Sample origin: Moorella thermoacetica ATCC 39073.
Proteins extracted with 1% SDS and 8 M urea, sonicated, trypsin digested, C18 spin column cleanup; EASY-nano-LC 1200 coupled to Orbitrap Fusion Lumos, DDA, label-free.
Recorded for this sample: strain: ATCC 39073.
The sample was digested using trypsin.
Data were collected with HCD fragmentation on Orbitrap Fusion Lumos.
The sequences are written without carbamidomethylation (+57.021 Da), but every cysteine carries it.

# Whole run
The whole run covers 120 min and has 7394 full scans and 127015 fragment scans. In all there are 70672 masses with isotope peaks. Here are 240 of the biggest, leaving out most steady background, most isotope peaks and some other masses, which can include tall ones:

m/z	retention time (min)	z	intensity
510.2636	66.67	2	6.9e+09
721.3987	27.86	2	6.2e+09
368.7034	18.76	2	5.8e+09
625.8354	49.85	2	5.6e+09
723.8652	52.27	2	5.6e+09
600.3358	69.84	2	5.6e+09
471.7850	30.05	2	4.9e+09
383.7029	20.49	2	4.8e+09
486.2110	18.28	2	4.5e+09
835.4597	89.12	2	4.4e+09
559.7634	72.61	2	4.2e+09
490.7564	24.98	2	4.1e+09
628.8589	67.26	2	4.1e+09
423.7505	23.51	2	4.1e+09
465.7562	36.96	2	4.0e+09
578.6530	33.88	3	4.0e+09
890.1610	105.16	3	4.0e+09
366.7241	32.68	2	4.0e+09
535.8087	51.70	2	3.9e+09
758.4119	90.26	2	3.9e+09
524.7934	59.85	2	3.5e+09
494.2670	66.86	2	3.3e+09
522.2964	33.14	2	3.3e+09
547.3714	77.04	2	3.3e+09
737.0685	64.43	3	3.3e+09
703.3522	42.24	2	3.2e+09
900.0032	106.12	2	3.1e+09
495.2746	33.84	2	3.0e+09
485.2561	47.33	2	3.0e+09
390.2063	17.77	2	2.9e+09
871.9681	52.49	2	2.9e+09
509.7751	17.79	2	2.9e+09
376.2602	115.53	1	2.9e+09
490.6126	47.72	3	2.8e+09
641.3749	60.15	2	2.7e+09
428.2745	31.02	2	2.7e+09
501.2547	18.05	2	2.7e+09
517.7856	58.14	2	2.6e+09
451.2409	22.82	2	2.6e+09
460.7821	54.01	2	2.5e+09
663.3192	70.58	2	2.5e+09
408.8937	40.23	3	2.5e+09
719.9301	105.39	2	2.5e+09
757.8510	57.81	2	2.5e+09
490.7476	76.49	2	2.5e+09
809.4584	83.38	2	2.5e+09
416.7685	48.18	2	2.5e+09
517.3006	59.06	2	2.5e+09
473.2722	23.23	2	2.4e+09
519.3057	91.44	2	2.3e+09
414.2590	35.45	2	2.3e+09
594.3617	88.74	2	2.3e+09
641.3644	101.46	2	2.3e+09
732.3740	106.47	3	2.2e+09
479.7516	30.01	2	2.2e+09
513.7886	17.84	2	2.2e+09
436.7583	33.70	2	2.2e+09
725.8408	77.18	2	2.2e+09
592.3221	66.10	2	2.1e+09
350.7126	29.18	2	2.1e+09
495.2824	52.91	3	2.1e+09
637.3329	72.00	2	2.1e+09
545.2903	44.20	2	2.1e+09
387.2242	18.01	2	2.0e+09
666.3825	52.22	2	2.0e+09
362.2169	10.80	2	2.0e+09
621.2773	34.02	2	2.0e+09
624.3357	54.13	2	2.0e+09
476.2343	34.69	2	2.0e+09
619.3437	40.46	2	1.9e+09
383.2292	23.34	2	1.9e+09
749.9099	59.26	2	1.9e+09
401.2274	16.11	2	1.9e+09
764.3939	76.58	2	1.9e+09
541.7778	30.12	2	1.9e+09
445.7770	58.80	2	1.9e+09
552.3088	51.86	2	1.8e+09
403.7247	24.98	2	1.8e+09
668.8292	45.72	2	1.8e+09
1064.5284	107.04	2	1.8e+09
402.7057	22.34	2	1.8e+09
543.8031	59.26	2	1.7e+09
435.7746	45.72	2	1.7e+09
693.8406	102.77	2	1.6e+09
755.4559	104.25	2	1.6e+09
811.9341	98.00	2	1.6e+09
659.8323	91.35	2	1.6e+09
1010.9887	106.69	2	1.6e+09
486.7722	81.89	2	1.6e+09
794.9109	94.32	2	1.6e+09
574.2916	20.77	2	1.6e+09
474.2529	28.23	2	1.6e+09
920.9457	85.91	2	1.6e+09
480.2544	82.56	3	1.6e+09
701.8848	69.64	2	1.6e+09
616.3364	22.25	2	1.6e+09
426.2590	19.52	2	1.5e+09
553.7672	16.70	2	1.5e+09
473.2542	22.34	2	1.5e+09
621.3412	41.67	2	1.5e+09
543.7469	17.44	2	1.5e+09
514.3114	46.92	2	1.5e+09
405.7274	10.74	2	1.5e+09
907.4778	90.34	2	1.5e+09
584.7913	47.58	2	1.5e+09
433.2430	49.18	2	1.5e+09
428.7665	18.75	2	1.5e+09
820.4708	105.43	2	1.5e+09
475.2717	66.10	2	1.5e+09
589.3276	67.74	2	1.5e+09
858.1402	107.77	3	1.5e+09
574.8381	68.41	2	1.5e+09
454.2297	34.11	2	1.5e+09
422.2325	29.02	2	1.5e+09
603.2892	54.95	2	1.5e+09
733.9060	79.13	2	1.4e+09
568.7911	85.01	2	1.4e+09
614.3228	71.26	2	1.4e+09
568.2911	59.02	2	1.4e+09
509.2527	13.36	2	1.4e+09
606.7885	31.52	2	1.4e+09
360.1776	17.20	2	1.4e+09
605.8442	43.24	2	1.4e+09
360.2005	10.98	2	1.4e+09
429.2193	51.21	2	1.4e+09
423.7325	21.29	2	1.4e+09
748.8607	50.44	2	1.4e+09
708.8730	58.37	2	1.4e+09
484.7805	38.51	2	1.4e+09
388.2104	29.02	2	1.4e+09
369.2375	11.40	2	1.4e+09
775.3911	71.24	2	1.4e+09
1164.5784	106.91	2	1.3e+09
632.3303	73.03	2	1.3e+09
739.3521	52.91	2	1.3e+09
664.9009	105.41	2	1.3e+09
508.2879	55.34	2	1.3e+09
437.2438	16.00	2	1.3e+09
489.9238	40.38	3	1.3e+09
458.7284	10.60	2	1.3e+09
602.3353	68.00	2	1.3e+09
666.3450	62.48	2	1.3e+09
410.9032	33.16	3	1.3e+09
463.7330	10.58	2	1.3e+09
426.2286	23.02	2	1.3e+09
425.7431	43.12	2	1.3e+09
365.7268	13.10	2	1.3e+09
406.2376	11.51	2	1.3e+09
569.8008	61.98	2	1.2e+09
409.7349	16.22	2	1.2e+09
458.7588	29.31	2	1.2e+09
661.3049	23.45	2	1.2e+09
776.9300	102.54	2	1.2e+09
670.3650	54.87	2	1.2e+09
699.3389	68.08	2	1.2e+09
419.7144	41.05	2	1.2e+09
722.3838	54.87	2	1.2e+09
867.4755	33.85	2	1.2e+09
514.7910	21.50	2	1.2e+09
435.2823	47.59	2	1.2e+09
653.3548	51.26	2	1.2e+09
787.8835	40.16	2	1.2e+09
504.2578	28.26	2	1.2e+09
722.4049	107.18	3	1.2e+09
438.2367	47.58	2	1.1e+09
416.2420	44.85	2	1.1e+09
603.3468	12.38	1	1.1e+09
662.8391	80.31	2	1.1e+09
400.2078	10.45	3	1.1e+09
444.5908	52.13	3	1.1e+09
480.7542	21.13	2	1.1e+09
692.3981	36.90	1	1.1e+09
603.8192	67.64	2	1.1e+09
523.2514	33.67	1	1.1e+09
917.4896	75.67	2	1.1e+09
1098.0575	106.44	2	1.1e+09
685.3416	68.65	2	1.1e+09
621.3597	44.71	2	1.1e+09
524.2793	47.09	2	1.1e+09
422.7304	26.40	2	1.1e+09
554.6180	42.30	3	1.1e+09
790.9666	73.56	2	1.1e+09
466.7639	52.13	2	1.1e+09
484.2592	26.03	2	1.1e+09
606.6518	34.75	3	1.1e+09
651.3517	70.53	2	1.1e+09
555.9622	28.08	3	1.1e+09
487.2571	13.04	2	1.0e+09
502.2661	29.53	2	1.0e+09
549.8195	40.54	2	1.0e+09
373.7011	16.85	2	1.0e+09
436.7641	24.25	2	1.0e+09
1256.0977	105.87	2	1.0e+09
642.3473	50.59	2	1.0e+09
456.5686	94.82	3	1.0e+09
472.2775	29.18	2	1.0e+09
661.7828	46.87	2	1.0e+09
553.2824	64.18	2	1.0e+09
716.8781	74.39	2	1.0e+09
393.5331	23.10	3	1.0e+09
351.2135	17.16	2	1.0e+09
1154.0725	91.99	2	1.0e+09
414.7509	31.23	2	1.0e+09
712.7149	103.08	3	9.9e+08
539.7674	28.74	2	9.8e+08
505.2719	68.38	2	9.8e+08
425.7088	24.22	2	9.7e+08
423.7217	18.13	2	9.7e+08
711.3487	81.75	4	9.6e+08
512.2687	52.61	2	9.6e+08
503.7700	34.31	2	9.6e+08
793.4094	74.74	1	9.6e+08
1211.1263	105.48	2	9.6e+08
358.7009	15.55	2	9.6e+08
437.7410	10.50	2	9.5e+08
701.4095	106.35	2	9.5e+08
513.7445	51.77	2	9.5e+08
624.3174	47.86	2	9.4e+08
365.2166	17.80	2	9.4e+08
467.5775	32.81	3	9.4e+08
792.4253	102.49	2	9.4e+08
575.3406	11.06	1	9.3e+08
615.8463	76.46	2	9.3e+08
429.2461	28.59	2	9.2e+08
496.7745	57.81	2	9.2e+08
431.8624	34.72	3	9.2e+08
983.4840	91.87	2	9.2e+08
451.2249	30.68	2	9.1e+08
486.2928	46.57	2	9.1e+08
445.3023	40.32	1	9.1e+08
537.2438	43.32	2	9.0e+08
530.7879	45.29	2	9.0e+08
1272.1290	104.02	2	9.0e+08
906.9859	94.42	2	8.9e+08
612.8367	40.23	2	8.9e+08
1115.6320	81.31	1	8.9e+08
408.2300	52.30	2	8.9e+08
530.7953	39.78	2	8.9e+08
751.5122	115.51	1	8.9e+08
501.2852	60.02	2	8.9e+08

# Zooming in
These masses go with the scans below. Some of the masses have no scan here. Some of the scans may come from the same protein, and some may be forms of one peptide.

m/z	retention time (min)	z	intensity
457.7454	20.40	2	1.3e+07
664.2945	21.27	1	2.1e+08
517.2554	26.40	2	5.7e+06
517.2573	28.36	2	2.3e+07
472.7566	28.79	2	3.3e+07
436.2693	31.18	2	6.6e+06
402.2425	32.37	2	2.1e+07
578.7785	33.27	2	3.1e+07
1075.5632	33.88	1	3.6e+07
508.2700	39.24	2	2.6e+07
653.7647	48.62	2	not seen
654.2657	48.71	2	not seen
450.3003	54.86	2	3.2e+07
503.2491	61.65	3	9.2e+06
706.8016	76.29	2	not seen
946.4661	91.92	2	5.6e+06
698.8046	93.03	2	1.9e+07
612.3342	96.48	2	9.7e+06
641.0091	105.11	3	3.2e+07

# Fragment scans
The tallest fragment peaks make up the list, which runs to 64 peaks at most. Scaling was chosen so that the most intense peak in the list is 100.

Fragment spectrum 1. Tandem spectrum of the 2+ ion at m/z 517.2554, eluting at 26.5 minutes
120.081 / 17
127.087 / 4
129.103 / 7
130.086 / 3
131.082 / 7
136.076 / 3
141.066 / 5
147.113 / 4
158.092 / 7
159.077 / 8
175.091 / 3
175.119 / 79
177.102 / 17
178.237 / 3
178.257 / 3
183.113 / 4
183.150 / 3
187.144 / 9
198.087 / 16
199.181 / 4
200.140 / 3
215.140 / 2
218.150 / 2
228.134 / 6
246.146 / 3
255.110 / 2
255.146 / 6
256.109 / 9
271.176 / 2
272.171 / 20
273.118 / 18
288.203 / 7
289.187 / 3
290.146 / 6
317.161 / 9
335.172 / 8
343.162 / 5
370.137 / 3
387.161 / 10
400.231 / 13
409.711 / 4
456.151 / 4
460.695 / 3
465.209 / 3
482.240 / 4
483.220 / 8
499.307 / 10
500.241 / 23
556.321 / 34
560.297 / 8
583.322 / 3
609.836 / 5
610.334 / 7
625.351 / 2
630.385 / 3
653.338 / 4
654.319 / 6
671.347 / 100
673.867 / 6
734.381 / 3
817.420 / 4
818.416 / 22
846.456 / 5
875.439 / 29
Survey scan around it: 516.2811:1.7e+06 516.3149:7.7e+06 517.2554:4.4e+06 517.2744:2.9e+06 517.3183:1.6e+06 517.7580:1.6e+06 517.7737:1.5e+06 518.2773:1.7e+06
Fragment matches: 175.119 -> y1+ +R; 272.171 -> y2+ +P; 400.231 -> y3+ +Q; 556.321 -> y5+ +GV; 671.347 -> y6+ +D; 818.416 -> y7+ +F; 409.711 -> y7++; 875.439 -> y8+ +G; 159.077 -> b2+ +GT; 158.092 -> y1-NH3+; 255.146 -> y2-NH3+; 653.338 -> y6-H2O+; 654.319 -> y6-NH3+; 141.066 -> b2-H2O+; 198.087 -> b3-H2O+; 131.082 -> a2+; 200.140 -> internal-VQ-CO; 228.134 -> internal-VQ; 120.081 -> immonium F
Possible identities:
1. GTGFDGVQPR, confident, 99%
From: Methicillin resistance protein (Moth_2408, Q2RFU9)

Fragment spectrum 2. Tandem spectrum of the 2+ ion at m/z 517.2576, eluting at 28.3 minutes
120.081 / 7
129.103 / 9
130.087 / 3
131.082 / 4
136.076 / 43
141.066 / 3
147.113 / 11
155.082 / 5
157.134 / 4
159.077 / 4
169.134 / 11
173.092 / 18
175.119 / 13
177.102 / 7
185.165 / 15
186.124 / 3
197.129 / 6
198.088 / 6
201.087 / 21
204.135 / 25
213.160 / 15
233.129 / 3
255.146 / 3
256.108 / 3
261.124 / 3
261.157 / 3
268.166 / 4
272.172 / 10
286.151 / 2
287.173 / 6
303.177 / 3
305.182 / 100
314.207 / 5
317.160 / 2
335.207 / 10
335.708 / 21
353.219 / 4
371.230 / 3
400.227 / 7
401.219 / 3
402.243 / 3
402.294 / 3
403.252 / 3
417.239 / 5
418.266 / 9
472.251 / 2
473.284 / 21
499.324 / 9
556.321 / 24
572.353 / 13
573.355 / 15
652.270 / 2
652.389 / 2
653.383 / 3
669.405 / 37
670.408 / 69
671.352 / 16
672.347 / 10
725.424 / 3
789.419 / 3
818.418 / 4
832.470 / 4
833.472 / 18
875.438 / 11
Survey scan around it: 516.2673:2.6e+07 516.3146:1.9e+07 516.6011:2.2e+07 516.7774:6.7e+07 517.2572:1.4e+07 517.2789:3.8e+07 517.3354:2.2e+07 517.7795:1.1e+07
Same precursor as scan 1, but 2 min later. Shared peaks include that scan's b2+, y1+, y2+, y3+, y5+, y6+, y7+ and y8+.
Fragment matches: 175.119 -> y1+ +R; 272.172 -> y2+ +P; 400.227 -> y3+ +Q; 556.321 -> y5+ +GV; 671.352 -> y6+ +D; 818.418 -> y7+ +F; 875.438 -> y8+ +G; 159.077 -> b2+ +GT; 255.146 -> y2-NH3+; 141.066 -> b2-H2O+; 198.088 -> b3-H2O+; 131.082 -> a2+; 120.081 -> immonium F
Possible identities:
1. GTGFDGVQPR, confident, 99%
From: Methicillin resistance protein (Moth_2408, Q2RFU9)
Another precursor seems to contribute: AEYPVAVQR, 2+, precursor 516.78. Ions: 201.087 -> b2+; 303.177 -> y2+; 402.243 -> y3+; 473.284 -> y4+; 572.353 -> y5+; 669.405 -> y6+; 832.470 -> y7+

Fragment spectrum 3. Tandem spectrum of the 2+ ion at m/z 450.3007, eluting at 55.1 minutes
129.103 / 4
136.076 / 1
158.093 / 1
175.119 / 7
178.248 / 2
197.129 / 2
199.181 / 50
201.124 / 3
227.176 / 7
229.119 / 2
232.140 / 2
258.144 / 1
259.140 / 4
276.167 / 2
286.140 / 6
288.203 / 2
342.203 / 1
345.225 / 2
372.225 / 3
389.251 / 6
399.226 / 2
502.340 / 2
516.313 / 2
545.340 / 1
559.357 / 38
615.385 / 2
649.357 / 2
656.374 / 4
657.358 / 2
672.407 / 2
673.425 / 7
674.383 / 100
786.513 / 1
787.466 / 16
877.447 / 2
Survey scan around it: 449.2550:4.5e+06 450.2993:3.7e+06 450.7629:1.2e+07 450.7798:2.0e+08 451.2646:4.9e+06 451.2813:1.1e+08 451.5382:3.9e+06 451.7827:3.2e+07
Fragment matches: 673.425 -> y7+; 786.513 -> y8+ +I; 227.176 -> b2+ +II; 129.103 -> y1-H2O+; 199.181 -> a2+
Possible identities:
1. IIAAASLLK, fairly confident, 90%
From: Methicillin resistance protein (Moth_2408, Q2RFU9)
Another precursor seems to contribute: LIDGILTR, 2+, precursor 450.78. Ions: 175.119 -> y1+; 276.167 -> y2+; 342.203 -> b3+; 389.251 -> y3+; 399.226 -> b4+; 559.357 -> y5+; 674.383 -> y6+; 787.466 -> y7+

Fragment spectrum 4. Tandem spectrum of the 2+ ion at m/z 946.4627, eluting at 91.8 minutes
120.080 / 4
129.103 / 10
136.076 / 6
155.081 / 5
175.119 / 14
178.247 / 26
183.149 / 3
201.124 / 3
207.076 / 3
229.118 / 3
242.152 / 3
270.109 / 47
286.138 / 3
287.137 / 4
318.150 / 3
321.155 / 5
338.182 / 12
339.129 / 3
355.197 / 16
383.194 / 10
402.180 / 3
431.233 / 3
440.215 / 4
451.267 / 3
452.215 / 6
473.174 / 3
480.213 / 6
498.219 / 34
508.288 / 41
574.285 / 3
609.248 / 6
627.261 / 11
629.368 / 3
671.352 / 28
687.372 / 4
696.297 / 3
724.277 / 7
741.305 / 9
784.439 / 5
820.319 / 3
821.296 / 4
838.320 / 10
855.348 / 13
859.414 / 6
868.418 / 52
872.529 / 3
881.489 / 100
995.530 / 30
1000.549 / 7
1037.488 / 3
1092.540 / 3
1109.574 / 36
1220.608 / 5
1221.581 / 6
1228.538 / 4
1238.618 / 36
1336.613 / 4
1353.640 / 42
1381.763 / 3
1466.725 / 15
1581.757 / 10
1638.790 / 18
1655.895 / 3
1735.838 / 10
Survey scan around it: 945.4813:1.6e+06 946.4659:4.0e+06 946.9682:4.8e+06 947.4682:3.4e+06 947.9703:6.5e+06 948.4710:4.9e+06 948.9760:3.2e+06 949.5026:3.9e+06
Fragment matches: 175.119 -> y1+ +R; 338.182 -> y2+ +Y; 451.267 -> y3+ +L; 508.288 -> y4+ +G; 671.352 -> y5+ +Y; 784.439 -> y6+ +L; 881.489 -> y7+ +P; 995.530 -> y8+ +N; 1109.574 -> y9+ +N; 1238.618 -> y10+ +E; 1353.640 -> y11+ +D; 1466.725 -> y12+ +L; 1581.757 -> y13+ +D; 1638.790 -> y14+ +G; 1735.838 -> y15+ +P; 868.418 -> y15++; 1221.581 -> b12+; 321.155 -> y2-NH3+; 1092.540 -> y9-NH3+; 1220.608 -> y10-H2O+; 1336.613 -> y11-NH3+; 859.414 -> y15-H2O++; 129.103 -> a2+; 155.081 -> internal-PG; 201.124 -> internal-DL-CO; 229.118 -> internal-DL; 270.109 -> internal-PGD; 286.138 -> internal-GDL; 383.194 -> internal-PGDL; 498.219 -> internal-PGDLD; 627.261 -> internal-PGDLDE; 136.076 -> immonium Y
Possible identities:
1. GVPGDLDENNPLYGLYR, confident, 99%
From: Methicillin resistance protein (Moth_2408, Q2RFU9)

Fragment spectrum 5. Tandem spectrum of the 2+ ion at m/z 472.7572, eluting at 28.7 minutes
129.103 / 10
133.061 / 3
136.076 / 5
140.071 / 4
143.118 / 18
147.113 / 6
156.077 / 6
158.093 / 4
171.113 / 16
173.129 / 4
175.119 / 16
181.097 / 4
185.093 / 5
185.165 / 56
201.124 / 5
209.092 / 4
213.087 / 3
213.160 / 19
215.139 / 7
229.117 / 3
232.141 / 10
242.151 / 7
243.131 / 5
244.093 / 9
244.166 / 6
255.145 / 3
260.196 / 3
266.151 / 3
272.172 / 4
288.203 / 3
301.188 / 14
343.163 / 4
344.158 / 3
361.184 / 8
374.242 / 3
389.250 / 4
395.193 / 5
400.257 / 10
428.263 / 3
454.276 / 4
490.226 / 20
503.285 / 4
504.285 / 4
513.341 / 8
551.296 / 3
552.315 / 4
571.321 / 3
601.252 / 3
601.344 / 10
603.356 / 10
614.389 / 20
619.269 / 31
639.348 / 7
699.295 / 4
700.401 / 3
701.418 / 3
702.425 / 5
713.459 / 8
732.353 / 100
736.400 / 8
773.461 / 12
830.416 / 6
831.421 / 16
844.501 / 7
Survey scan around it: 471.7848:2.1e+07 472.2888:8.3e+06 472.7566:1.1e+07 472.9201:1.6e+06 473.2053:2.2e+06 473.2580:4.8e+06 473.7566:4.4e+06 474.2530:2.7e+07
Fragment matches: 175.119 -> y1+ +R; 232.141 -> y2+ +G; 361.184 -> y3+ +E; 490.226 -> y4+ +E; 619.269 -> y5+ +E; 732.353 -> y6+ +L; 831.421 -> y7+ +V; 213.160 -> b2+ +LV; 158.093 -> y1-NH3+; 344.158 -> y3-NH3+; 185.165 -> a2+
Possible identities:
1. LVLEEEGR, confident, 99%
From: Methicillin resistance protein (Moth_2408, Q2RFU9)
Another precursor seems to contribute: ETVTIVGPK, 2+, precursor 472.28. Ions: 147.113 -> y1+; 244.166 -> y2+; 301.188 -> y3+; 400.257 -> y4+; 513.341 -> y5+; 614.389 -> y6+; 713.459 -> y7+

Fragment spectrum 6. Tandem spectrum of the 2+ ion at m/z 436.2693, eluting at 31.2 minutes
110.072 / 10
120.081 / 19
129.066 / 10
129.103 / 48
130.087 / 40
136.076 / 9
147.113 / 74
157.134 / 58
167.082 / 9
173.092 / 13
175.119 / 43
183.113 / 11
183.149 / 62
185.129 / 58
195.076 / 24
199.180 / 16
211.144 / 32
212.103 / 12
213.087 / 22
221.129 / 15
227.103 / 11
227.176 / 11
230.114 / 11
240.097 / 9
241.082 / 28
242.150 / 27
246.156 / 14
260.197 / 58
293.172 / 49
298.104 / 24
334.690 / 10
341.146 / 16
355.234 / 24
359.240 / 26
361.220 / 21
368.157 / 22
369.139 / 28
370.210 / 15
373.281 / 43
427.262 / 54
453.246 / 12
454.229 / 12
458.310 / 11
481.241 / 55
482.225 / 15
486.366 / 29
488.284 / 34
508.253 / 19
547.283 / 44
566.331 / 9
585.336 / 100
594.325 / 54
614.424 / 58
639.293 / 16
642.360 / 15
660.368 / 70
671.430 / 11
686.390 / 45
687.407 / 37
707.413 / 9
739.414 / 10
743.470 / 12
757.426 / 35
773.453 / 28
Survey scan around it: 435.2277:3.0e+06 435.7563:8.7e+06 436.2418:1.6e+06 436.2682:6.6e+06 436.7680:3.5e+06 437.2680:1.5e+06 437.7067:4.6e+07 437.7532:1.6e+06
Fragment matches: 147.113 -> y1+ +K; 260.197 -> y2+ +L; 373.281 -> y3+ +L; 486.366 -> y4+ +I; 614.424 -> y6+ +GA; 743.470 -> y7+ +E; 129.103 -> y1-H2O+; 130.087 -> y1-NH3+; 240.097 -> b2-H2O+; 241.082 -> b2-NH3+; 298.104 -> b3-NH3+; 368.157 -> b4-H2O+; 369.139 -> b4-NH3+; 481.241 -> b5-H2O+; 482.225 -> b5-NH3+; 594.325 -> b6-H2O+; 707.413 -> b7-H2O+; 230.114 -> a2+; 427.262 -> p-H2O++; 242.150 -> internal-GAI; 355.234 -> internal-GAIL
Possible identities:
1. QEGAILLK, fairly confident, 90%
From: Methicillin resistance protein (Moth_2408, Q2RFU9)
Another precursor seems to contribute: LATPELAR, 2+, precursor 435.76. Ions: 175.119 -> y1+; 185.129 -> b2+; 246.156 -> y2+; 359.240 -> y3+; 488.284 -> y4+; 585.336 -> y5+; 757.426 -> y7+

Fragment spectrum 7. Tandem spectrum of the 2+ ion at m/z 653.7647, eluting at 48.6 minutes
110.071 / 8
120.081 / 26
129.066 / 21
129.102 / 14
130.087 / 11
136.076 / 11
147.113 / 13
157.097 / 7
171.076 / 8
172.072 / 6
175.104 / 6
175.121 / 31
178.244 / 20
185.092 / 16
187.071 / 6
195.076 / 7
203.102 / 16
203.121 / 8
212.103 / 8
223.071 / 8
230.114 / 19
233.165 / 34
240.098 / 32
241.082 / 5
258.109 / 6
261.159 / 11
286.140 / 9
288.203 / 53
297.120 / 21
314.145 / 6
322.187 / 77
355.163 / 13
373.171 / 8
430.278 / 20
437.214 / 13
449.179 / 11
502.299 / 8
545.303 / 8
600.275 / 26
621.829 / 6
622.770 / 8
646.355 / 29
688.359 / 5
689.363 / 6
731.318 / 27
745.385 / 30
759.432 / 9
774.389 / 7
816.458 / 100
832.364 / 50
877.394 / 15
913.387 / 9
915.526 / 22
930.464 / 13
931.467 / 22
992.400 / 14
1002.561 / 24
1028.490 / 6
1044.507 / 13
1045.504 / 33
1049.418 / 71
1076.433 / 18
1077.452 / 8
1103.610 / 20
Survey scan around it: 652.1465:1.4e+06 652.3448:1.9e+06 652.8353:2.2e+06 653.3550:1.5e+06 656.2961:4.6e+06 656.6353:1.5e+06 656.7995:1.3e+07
Fragment matches: 175.121 -> y1+ +R; 322.187 -> y2+ +F; 437.214 -> y3+ +D; 600.275 -> y4+ +Y; 731.318 -> y5+ +M; 832.364 -> y6+ +T; 992.400 -> y7+ +C; 1049.418 -> y8+ +G; 258.109 -> b2+ +EQ; 240.098 -> b2-H2O+; 241.082 -> b2-NH3+; 297.120 -> b3-H2O+; 230.114 -> a2+; 120.081 -> immonium F; 136.076 -> immonium Y
Possible identities:
1. EQGCTMYDFR, confident, 99%
From: Methicillin resistance protein (Moth_2408, Q2RFU9)
Another precursor seems to contribute: TTTSVGLTDALAR, 2+, precursor 653.35. Ions: 203.102 -> b2+; 430.278 -> y4+; 545.303 -> y5+; 646.355 -> y6+; 759.432 -> y7+; 816.458 -> y8+; 915.526 -> y9+; 1002.561 -> y10+; 1103.610 -> y11+

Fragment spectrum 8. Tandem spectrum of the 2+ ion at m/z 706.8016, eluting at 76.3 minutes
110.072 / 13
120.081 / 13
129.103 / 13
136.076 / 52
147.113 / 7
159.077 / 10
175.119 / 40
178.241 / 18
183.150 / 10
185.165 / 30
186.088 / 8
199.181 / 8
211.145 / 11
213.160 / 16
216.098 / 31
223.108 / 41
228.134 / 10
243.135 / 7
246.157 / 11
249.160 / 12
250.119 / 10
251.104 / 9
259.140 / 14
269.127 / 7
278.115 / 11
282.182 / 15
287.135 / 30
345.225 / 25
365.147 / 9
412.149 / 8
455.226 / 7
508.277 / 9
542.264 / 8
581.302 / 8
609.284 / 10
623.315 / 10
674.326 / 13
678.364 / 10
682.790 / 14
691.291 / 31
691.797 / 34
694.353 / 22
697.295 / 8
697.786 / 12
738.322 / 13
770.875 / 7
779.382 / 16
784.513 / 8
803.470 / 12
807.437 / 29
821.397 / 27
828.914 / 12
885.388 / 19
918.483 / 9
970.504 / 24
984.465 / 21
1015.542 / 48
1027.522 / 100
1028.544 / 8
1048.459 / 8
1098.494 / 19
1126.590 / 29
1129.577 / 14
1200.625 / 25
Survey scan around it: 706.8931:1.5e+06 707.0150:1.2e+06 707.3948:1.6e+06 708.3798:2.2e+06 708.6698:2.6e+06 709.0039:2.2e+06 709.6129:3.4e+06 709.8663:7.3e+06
Fragment matches: 175.119 -> y1+ +R; 609.284 -> y4+ +TM[Oxidation]W; 738.322 -> y5+ +E; 885.388 -> y6+ +F; 1048.459 -> y7+ +Y; 251.104 -> b2+ +SY; 365.147 -> b3+ +N; 674.326 -> y5-CH4SO+; 821.397 -> y6-CH4SO+; 984.465 -> y7-CH4SO+; 223.108 -> a2+; 120.081 -> immonium F; 136.076 -> immonium Y
Possible identities:
1. SYNYFETM[Oxidation]WR, confident, 99%
From: Methicillin resistance protein (Moth_2408, Q2RFU9)

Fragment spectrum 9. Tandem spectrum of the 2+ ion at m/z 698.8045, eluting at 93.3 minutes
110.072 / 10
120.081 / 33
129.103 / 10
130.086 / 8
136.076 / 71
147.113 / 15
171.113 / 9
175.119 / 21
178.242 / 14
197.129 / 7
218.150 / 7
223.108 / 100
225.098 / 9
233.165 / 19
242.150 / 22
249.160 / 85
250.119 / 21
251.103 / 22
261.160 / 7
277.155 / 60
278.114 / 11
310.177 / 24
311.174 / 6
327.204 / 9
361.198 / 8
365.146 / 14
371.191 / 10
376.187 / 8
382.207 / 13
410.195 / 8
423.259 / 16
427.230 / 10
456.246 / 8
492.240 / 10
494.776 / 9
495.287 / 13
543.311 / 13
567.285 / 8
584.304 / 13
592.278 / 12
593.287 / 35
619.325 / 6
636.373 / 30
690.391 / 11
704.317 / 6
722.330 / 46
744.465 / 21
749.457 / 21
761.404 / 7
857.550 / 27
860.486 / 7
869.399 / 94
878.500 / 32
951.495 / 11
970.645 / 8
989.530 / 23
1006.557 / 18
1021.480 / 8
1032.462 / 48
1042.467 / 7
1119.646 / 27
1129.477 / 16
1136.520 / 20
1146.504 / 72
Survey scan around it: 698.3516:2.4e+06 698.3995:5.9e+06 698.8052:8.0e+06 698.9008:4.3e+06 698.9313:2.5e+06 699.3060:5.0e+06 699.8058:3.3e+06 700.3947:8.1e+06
Against scan 8, this peptide measures about 15.99 Da lighter. Shared peaks include that scan's b2+, b3+ and y1+. Shifted by that mass: scan 8's y4+ to 593.287, y5+ to 722.330, y6+ to 869.399, y7+ to 1032.462.
Fragment matches: 175.119 -> y1+ +R; 361.198 -> y2+ +W; 492.240 -> y3+ +M; 593.287 -> y4+ +T; 722.330 -> y5+ +E; 869.399 -> y6+ +F; 1032.462 -> y7+ +Y; 1146.504 -> y8+ +N; 251.103 -> b2+ +SY; 365.146 -> b3+ +N; 704.317 -> y5-H2O+; 1129.477 -> y8-NH3+; 223.108 -> a2+; 250.119 -> internal-YN-CO; 278.114 -> internal-YN; 120.081 -> immonium F; 136.076 -> immonium Y
Possible identities:
1. SYNYFETMWR, confident, 99%
From: Methicillin resistance protein (Moth_2408, Q2RFU9)
Another precursor seems to contribute: LGANAILGVSLAVAK, 2+, precursor 698.93. Ions: 147.113 -> y1+; 171.113 -> b2+; 218.150 -> y2+; 242.150 -> b3+; 427.230 -> b5+; 744.465 -> y8+; 857.550 -> y9+

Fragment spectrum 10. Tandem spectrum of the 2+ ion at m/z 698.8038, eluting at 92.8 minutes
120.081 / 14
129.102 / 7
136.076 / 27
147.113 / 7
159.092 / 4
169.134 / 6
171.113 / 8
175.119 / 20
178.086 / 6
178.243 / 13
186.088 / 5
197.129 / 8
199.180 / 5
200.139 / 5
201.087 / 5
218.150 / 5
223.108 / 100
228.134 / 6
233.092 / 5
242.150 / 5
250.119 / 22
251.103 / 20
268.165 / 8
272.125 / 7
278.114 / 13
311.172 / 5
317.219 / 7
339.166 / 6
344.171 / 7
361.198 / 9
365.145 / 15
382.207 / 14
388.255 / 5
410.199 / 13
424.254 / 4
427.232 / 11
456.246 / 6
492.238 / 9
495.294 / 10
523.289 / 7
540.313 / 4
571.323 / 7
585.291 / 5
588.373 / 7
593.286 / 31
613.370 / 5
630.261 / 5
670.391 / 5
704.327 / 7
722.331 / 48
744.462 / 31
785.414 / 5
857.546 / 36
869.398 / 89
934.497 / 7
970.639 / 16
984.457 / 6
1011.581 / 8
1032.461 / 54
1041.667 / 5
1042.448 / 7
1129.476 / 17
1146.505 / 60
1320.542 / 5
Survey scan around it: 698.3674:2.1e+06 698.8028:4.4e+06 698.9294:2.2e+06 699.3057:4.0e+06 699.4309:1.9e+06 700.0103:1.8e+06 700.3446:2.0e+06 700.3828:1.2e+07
Same precursor as scan 9. The peaks in common include that scan's y1+, y2+, y3+, y4+, y5+, y6+, y7+ and y8+.
Fragment matches: 175.119 -> y1+ +R; 361.198 -> y2+ +W; 492.238 -> y3+ +M; 593.286 -> y4+ +T; 722.331 -> y5+ +E; 869.398 -> y6+ +F; 1032.461 -> y7+ +Y; 1146.505 -> y8+ +N; 251.103 -> b2+ +SY; 365.145 -> b3+ +N; 344.171 -> y2-NH3+; 1129.476 -> y8-NH3+; 233.092 -> b2-H2O+; 223.108 -> a2+; 250.119 -> internal-YN-CO; 278.114 -> internal-YN; 120.081 -> immonium F; 136.076 -> immonium Y; 159.092 -> immonium W
Possible identities:
1. SYNYFETMWR, confident, 99%
From: Methicillin resistance protein (Moth_2408, Q2RFU9)
Another precursor seems to contribute: LGANAILGVSLAVAK, 2+, precursor 698.93. Ions: 147.113 -> y1+; 171.113 -> b2+; 218.150 -> y2+; 242.150 -> b3+; 317.219 -> y3+; 388.255 -> y4+; 427.232 -> b5+; 540.313 -> b6+; 588.373 -> y6+; 744.462 -> y8+; 857.546 -> y9+; 1041.667 -> y11+

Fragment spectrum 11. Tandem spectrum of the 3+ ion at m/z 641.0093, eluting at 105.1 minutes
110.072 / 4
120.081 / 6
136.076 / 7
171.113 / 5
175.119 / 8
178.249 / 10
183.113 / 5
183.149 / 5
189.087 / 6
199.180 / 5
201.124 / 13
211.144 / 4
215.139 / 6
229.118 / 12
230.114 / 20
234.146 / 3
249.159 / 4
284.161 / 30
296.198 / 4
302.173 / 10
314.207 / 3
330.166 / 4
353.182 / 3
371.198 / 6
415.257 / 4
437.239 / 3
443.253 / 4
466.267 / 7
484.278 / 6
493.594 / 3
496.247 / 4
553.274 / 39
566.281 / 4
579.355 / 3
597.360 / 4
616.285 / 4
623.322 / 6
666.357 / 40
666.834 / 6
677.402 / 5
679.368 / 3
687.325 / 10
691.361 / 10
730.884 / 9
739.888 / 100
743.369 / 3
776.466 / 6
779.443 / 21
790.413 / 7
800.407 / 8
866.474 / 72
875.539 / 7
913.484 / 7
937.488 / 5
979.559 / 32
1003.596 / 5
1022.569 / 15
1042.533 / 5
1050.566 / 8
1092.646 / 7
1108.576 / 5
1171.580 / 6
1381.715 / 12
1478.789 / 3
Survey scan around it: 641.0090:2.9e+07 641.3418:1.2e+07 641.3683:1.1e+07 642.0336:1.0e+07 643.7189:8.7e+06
Fragment matches: 234.146 -> y2+ +SK; 371.198 -> y3+ +H; 616.285 -> y5+ +NM; 687.325 -> y6+ +A; 800.407 -> y7+ +L; 913.484 -> y8+ +L; 1042.533 -> y9+ +E; 1171.580 -> y10+ +E; 1381.715 -> y12+ +PL; 691.361 -> y12++; 1478.789 -> y13+ +P; 739.888 -> y13++; 790.413 -> y14++ +T; 229.118 -> b2+ +LD; 443.253 -> b4+ +IT; 730.884 -> y13-H2O++; 201.124 -> a2+; 314.207 -> a3+; 330.166 -> internal-DIT; 437.239 -> internal-PPLE; 566.281 -> internal-PPLEE; 679.368 -> internal-PPLEEL; 110.072 -> immonium H
Possible identities:
1. LDITPPLEELLANMHSK, confident, 99%
From: Methicillin resistance protein (Moth_2408, Q2RFU9)
Another precursor seems to contribute: TSLLSILGSYAR, 2+, precursor 640.87. Ions: 175.119 -> y1+; 189.087 -> b2+; 302.173 -> b3+; 415.257 -> b4+; 553.274 -> y5+; 666.357 -> y6+; 779.443 -> y7+; 866.474 -> y8+; 979.559 -> y9+; 1092.646 -> y10+

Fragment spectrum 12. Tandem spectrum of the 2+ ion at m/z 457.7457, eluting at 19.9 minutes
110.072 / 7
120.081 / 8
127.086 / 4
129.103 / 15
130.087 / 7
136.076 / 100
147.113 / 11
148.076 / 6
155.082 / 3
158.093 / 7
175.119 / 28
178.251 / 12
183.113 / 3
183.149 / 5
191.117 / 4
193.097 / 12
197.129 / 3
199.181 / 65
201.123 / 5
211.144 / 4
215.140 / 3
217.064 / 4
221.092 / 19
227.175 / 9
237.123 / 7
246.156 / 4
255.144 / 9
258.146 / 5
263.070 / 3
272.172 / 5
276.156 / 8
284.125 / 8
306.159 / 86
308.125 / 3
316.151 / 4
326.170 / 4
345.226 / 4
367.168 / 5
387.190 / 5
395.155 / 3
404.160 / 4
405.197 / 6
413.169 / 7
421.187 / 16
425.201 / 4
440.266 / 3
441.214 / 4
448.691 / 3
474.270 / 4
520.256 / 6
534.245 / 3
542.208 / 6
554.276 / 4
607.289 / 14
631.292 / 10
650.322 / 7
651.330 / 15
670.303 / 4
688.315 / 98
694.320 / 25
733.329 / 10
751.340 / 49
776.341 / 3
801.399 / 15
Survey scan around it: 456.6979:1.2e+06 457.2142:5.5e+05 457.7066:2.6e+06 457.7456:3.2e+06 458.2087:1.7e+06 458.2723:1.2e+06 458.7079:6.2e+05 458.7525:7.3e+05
Fragment matches: 147.113 -> y1+ +K; 276.156 -> y2+ +E; 405.197 -> y3+ +E; 534.245 -> y4+ +E; 631.292 -> y5+ +P; 316.151 -> y5++; 688.315 -> y6+ +G; 801.399 -> y7+ +I; 227.175 -> b2+ +LI; 129.103 -> y1-H2O+; 130.087 -> y1-NH3+; 258.146 -> y2-H2O+; 387.190 -> y3-H2O+; 670.303 -> y6-H2O+; 199.181 -> a2+; 284.125 -> internal-GPE; 413.169 -> internal-GPEE
Possible identities:
1. LIGPEEEK, tentative, 50%
2. IIGPEEEK, tentative, 50%
From: Methicillin resistance protein (Moth_2408, Q2RFU9)

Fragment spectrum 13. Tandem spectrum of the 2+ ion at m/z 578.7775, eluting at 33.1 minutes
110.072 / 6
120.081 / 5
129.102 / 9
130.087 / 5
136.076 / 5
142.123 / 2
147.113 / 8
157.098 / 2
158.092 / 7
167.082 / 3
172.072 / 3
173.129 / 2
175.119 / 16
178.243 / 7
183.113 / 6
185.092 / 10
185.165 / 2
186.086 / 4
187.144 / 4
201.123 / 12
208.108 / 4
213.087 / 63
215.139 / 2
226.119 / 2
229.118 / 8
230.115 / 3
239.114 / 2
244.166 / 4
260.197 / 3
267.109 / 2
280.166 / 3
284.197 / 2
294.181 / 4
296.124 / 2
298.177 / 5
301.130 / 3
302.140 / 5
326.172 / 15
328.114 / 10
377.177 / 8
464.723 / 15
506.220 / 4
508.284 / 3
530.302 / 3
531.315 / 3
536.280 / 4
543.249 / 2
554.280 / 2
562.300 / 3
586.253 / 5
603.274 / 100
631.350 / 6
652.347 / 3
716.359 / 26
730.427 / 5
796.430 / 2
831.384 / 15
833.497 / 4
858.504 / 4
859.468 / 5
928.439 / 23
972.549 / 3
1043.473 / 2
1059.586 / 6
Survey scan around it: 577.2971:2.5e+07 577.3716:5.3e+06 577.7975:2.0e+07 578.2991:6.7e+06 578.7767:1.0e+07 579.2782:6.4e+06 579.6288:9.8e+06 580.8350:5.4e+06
Fragment matches: 175.119 -> y1+ +R; 377.177 -> y3+ +SD; 506.220 -> y4+ +E; 603.274 -> y5+ +P; 302.140 -> y5++; 716.359 -> y6+ +I; 831.384 -> y7+ +D; 928.439 -> y8+ +P; 464.723 -> y8++; 1043.473 -> y9+ +D; 229.118 -> b2+ +ID; 326.172 -> b3+ +P; 554.280 -> b5+ +DI; 158.092 -> y1-NH3+; 201.123 -> a2+; 298.177 -> a3+; 185.092 -> internal-DP-CO; 213.087 -> internal-DP; 328.114 -> internal-DPD
Possible identities:
1. IDPDIPESDR, confident, 99%
From: Methicillin resistance protein (Moth_2408, Q2RFU9)

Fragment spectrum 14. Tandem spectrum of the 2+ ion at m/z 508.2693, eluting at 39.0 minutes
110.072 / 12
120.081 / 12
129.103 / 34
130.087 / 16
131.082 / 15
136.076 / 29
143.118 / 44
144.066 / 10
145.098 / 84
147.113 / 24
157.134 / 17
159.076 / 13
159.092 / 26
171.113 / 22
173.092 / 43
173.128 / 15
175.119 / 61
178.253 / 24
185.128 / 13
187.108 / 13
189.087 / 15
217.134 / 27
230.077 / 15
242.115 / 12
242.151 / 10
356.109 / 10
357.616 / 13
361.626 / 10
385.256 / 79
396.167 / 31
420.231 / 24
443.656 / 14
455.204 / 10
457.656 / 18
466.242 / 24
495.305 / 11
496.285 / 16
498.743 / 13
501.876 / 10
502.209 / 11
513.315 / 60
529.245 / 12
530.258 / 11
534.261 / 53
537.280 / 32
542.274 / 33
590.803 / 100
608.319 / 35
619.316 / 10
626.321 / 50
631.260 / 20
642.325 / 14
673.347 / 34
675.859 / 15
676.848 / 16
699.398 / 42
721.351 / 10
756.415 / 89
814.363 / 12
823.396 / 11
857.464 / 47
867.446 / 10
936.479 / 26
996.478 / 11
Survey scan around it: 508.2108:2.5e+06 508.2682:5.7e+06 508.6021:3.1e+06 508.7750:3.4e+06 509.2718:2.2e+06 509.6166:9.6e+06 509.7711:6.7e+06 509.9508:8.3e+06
Fragment matches: 175.119 -> y1+ +R; 385.256 -> y3+ +PL; 513.315 -> y4+ +Q; 699.398 -> y5+ +W; 756.415 -> y6+ +G; 857.464 -> y7+ +T; 159.076 -> b2+ +AS; 495.305 -> y4-H2O+; 496.285 -> y4-NH3+; 420.231 -> y7-H2O++; 242.115 -> b3-H2O+; 131.082 -> a2+; 159.092 -> immonium W
Possible identities:
1. ASTGWQPLR, confident, 99%
From: Methicillin resistance protein (Moth_2408, Q2RFU9)

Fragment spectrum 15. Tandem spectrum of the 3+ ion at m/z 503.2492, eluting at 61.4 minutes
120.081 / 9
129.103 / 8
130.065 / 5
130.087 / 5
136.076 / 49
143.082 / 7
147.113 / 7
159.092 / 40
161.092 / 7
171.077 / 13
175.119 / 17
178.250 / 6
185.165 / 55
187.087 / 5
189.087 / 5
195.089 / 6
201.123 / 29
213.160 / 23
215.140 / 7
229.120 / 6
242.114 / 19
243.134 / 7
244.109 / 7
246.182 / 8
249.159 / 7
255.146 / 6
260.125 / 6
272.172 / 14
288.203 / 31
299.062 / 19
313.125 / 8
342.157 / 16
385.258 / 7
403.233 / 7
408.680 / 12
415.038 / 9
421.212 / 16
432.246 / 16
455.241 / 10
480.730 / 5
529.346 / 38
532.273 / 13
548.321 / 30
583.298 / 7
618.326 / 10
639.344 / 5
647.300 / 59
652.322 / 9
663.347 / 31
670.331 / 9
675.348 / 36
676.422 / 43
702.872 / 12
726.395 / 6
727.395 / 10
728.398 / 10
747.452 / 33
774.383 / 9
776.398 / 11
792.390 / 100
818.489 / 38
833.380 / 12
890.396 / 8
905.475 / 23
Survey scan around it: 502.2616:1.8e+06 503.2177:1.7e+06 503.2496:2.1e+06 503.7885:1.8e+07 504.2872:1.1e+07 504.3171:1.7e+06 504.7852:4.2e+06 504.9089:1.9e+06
Fragment matches: 147.113 -> y1+ +K; 246.182 -> y2+ +V; 432.246 -> y4+ +GE; 618.326 -> y5+ +W; 675.348 -> y6+ +G; 195.089 -> b2+ +GH; 342.157 -> b3+ +F; 455.241 -> b4+ +L; 583.298 -> b5+ +Q; 670.331 -> b6+ +S; 129.103 -> y1-H2O+; 130.087 -> y1-NH3+; 652.322 -> b6-H2O+; 120.081 -> immonium F; 136.076 -> immonium Y; 159.092 -> immonium W
Possible identities:
1. GHFLQSYGWGEVK, confident, 99%
From: Methicillin resistance protein (Moth_2408, Q2RFU9)
Another precursor seems to contribute: VLEDYLPR, 2+, precursor 502.77. Ions: 175.119 -> y1+; 213.160 -> b2+; 272.172 -> y2+; 385.258 -> y3+; 548.321 -> y4+; 663.347 -> y5+; 792.390 -> y6+; 905.475 -> y7+

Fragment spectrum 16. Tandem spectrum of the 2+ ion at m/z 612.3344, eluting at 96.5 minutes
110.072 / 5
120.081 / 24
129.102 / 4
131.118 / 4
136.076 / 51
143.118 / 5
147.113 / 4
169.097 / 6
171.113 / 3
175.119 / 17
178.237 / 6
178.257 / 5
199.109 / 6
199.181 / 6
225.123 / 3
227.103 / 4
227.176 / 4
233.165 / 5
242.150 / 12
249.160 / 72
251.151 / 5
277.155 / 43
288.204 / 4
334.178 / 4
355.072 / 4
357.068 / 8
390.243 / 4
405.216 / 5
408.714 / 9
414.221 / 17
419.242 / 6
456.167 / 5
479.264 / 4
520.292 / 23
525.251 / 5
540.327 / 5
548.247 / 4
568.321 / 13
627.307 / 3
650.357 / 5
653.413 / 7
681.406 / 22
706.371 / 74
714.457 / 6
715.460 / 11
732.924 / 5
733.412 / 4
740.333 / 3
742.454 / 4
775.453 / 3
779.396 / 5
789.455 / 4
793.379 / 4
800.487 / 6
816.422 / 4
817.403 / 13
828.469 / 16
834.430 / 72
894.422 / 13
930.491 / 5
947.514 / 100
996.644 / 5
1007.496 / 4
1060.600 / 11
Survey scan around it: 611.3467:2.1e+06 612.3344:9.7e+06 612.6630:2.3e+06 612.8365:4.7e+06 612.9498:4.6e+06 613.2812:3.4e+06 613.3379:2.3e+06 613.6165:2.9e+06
Fragment matches: 175.119 -> y1+ +R; 288.204 -> y2+ +I; 419.242 -> y3+ +M; 520.292 -> y4+ +T; 706.371 -> y5+ +W; 834.430 -> y6+ +Q; 947.514 -> y7+ +L; 1060.600 -> y8+ +L; 277.155 -> b2+ +YL; 390.243 -> b3+ +L; 816.422 -> y6-H2O+; 817.403 -> y6-NH3+; 408.714 -> y6-H2O++; 930.491 -> y7-NH3+; 249.160 -> a2+; 199.181 -> internal-LL-CO; 227.176 -> internal-LL; 242.150 -> internal-LQ; 136.076 -> immonium Y
Possible identities:
1. YLLQWTMIR, confident, 99%
From: Methicillin resistance protein (Moth_2408, Q2RFU9)

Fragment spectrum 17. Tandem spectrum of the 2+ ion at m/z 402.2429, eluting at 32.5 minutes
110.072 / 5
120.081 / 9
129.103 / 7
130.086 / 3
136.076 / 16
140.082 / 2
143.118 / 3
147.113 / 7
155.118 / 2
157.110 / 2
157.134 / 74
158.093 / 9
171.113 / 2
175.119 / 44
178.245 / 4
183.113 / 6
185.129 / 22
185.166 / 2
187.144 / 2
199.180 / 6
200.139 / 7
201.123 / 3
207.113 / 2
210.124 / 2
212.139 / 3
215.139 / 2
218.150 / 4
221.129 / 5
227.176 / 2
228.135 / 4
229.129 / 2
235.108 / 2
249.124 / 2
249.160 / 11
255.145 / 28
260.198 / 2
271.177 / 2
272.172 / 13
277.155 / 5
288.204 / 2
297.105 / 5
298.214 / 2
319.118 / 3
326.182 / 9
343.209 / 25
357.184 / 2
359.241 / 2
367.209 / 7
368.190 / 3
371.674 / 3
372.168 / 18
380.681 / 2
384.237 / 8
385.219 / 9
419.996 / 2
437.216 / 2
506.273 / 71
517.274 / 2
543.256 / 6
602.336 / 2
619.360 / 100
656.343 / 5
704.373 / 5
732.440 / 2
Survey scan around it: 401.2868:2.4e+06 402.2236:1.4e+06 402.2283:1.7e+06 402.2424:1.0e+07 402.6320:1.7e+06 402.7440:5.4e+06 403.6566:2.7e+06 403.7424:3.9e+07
Fragment matches: 175.119 -> y1+ +R; 272.172 -> y2+ +P; 343.209 -> y3+ +A; 506.273 -> y4+ +Y; 619.360 -> y5+ +L; 732.440 -> y6+ +I; 185.129 -> b2+ +AI; 298.214 -> b3+ +L; 157.110 -> y1-H2O+; 158.093 -> y1-NH3+; 255.145 -> y2-NH3+; 326.182 -> y3-NH3+; 602.336 -> y5-NH3+; 157.134 -> a2+; 199.180 -> internal-IL-CO; 207.113 -> internal-YA-CO; 227.176 -> internal-IL; 235.108 -> internal-YA; 249.160 -> internal-LY-CO; 277.155 -> internal-LY; 136.076 -> immonium Y
Possible identities:
1. AILYAPR, confident, 99%
From: Methicillin resistance protein (Moth_2408, Q2RFU9)

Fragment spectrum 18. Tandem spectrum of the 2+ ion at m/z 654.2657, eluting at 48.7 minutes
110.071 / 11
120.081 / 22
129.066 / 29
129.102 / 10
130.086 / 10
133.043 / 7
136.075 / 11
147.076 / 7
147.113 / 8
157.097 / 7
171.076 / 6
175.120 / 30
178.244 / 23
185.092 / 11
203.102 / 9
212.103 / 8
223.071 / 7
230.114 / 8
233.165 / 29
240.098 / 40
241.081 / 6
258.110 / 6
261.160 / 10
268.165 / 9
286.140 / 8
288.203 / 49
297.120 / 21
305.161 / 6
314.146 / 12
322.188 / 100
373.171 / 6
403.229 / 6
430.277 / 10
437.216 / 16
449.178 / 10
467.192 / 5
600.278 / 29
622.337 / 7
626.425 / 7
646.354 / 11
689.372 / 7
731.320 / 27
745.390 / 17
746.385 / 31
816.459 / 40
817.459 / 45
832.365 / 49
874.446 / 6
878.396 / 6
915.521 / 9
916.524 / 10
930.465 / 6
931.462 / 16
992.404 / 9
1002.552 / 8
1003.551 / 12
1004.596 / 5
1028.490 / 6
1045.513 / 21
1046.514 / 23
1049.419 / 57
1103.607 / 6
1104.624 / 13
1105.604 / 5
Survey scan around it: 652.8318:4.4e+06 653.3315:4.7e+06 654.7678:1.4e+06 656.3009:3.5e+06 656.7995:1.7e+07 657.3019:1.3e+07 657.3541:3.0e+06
Fragment matches: 175.120 -> y1+ +R; 322.188 -> y2+ +F; 437.216 -> y3+ +D; 600.278 -> y4+ +Y; 731.320 -> y5+ +M; 832.365 -> y6+ +T; 992.404 -> y7+ +C; 1049.419 -> y8+ +G; 258.110 -> b2+ +EQ; 305.161 -> y2-NH3+; 240.098 -> b2-H2O+; 241.081 -> b2-NH3+; 297.120 -> b3-H2O+; 230.114 -> a2+; 120.081 -> immonium F; 133.043 -> immonium C(cam); 136.075 -> immonium Y
Possible identities:
1. EQGCTMYDFR picked at isotope +1, confident, 99%
From: Methicillin resistance protein (Moth_2408, Q2RFU9)

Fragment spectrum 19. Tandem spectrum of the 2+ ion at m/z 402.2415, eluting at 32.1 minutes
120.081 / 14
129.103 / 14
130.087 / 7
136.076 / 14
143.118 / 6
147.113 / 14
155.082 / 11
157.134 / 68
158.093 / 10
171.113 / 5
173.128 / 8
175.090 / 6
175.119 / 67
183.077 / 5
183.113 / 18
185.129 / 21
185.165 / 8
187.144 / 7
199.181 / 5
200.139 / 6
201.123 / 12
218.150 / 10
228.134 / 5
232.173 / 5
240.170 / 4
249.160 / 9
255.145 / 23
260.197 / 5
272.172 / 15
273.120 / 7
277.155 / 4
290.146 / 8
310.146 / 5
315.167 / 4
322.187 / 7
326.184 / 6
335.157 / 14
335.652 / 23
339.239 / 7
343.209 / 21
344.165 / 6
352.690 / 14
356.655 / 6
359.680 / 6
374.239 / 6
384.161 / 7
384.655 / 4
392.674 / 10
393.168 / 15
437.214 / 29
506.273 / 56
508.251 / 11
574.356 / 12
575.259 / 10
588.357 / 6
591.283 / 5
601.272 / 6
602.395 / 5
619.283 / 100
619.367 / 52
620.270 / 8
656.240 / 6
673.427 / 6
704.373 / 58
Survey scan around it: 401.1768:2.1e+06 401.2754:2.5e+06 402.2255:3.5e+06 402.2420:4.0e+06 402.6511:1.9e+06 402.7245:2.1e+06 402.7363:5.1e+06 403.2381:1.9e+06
Same precursor as scan 17 and at about the same time. The peaks in common include scan 17's b2+, y1+, y2+, y3+ and y4+.
Fragment matches: 175.119 -> y1+ +R; 272.172 -> y2+ +P; 343.209 -> y3+ +A; 506.273 -> y4+ +Y; 185.129 -> b2+ +AI; 158.093 -> y1-NH3+; 255.145 -> y2-NH3+; 326.184 -> y3-NH3+; 157.134 -> a2+; 136.076 -> immonium Y
Possible identities:
1. AILYAPR, confident, 99%
From: Methicillin resistance protein (Moth_2408, Q2RFU9)

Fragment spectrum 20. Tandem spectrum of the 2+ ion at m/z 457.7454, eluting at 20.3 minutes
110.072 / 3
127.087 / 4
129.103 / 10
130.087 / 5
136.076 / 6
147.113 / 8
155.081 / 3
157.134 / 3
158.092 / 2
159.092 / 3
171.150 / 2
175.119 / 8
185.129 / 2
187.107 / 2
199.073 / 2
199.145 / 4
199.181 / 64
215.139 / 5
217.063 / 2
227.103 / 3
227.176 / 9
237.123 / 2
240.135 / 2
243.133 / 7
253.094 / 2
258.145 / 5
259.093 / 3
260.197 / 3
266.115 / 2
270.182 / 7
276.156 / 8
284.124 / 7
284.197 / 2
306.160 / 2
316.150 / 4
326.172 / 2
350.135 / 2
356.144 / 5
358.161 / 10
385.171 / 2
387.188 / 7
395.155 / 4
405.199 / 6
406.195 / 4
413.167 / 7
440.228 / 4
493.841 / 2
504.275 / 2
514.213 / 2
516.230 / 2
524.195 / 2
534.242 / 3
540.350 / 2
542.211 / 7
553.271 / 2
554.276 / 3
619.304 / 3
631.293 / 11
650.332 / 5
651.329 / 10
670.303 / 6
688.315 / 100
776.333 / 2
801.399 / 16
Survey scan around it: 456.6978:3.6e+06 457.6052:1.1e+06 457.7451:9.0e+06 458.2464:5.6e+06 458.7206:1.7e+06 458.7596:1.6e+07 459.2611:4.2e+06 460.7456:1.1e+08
Fragment matches: 147.113 -> y1+ +K; 276.156 -> y2+ +E; 405.199 -> y3+ +E; 534.242 -> y4+ +E; 631.293 -> y5+ +P; 316.150 -> y5++; 688.315 -> y6+ +G; 801.399 -> y7+ +I; 227.176 -> b2+ +LI; 284.197 -> b3+ +G; 129.103 -> y1-H2O+; 130.087 -> y1-NH3+; 258.145 -> y2-H2O+; 387.188 -> y3-H2O+; 516.230 -> y4-H2O+; 670.303 -> y6-H2O+; 199.181 -> a2+; 127.087 -> internal-GP-CO; 155.081 -> internal-GP; 227.103 -> internal-PE; 259.093 -> internal-EE; 266.115 -> internal-GPE-H2O; 284.124 -> internal-GPE; 356.144 -> internal-PEE; 413.167 -> internal-GPEE
Possible identities:
1. LIGPEEEK, tentative, 50%
2. IIGPEEEK, tentative, 50%
From: Methicillin resistance protein (Moth_2408, Q2RFU9)

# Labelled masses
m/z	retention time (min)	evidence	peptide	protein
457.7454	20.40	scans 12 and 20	LIGPEEEK (I or L uncertain)	Methicillin resistance protein (Q2RFU9)
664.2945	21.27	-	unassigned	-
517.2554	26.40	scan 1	GTGFDGVQPR	Methicillin resistance protein (Q2RFU9)
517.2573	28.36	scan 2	GTGFDGVQPR	Methicillin resistance protein (Q2RFU9)
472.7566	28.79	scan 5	LVLEEEGR	Methicillin resistance protein (Q2RFU9)
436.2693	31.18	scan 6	QEGAILLK	Methicillin resistance protein (Q2RFU9)
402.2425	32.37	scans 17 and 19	AILYAPR	Methicillin resistance protein (Q2RFU9)
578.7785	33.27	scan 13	IDPDIPESDR	Methicillin resistance protein (Q2RFU9)
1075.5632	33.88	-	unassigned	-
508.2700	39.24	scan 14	ASTGWQPLR	Methicillin resistance protein (Q2RFU9)
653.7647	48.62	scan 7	EQGCTMYDFR	Methicillin resistance protein (Q2RFU9)
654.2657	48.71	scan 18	EQGCTMYDFR picked at isotope +1	Methicillin resistance protein (Q2RFU9)
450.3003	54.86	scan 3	IIAAASLLK	Methicillin resistance protein (Q2RFU9)
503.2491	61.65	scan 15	GHFLQSYGWGEVK	Methicillin resistance protein (Q2RFU9)
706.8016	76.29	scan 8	SYNYFETM[Oxidation]WR	Methicillin resistance protein (Q2RFU9)
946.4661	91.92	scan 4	GVPGDLDENNPLYGLYR	Methicillin resistance protein (Q2RFU9)
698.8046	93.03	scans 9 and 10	SYNYFETMWR	Methicillin resistance protein (Q2RFU9)
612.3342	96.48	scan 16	YLLQWTMIR	Methicillin resistance protein (Q2RFU9)
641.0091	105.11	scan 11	LDITPPLEELLANMHSK	Methicillin resistance protein (Q2RFU9)

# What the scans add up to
- Scans 1, 2, 3, 4, 5, 6, 7, 8, 9, 10, 11, 12, 13, 14, 15, 16, 17, 18, 19 and 20: 14 peptides of Methicillin resistance protein (Moth_2408, Q2RFU9). These scans cover residues 7-14, 26-64, 73-79, 104-121, 138-147, 152-168, 212-221, 271-279 and 283-309 of its 363 residues.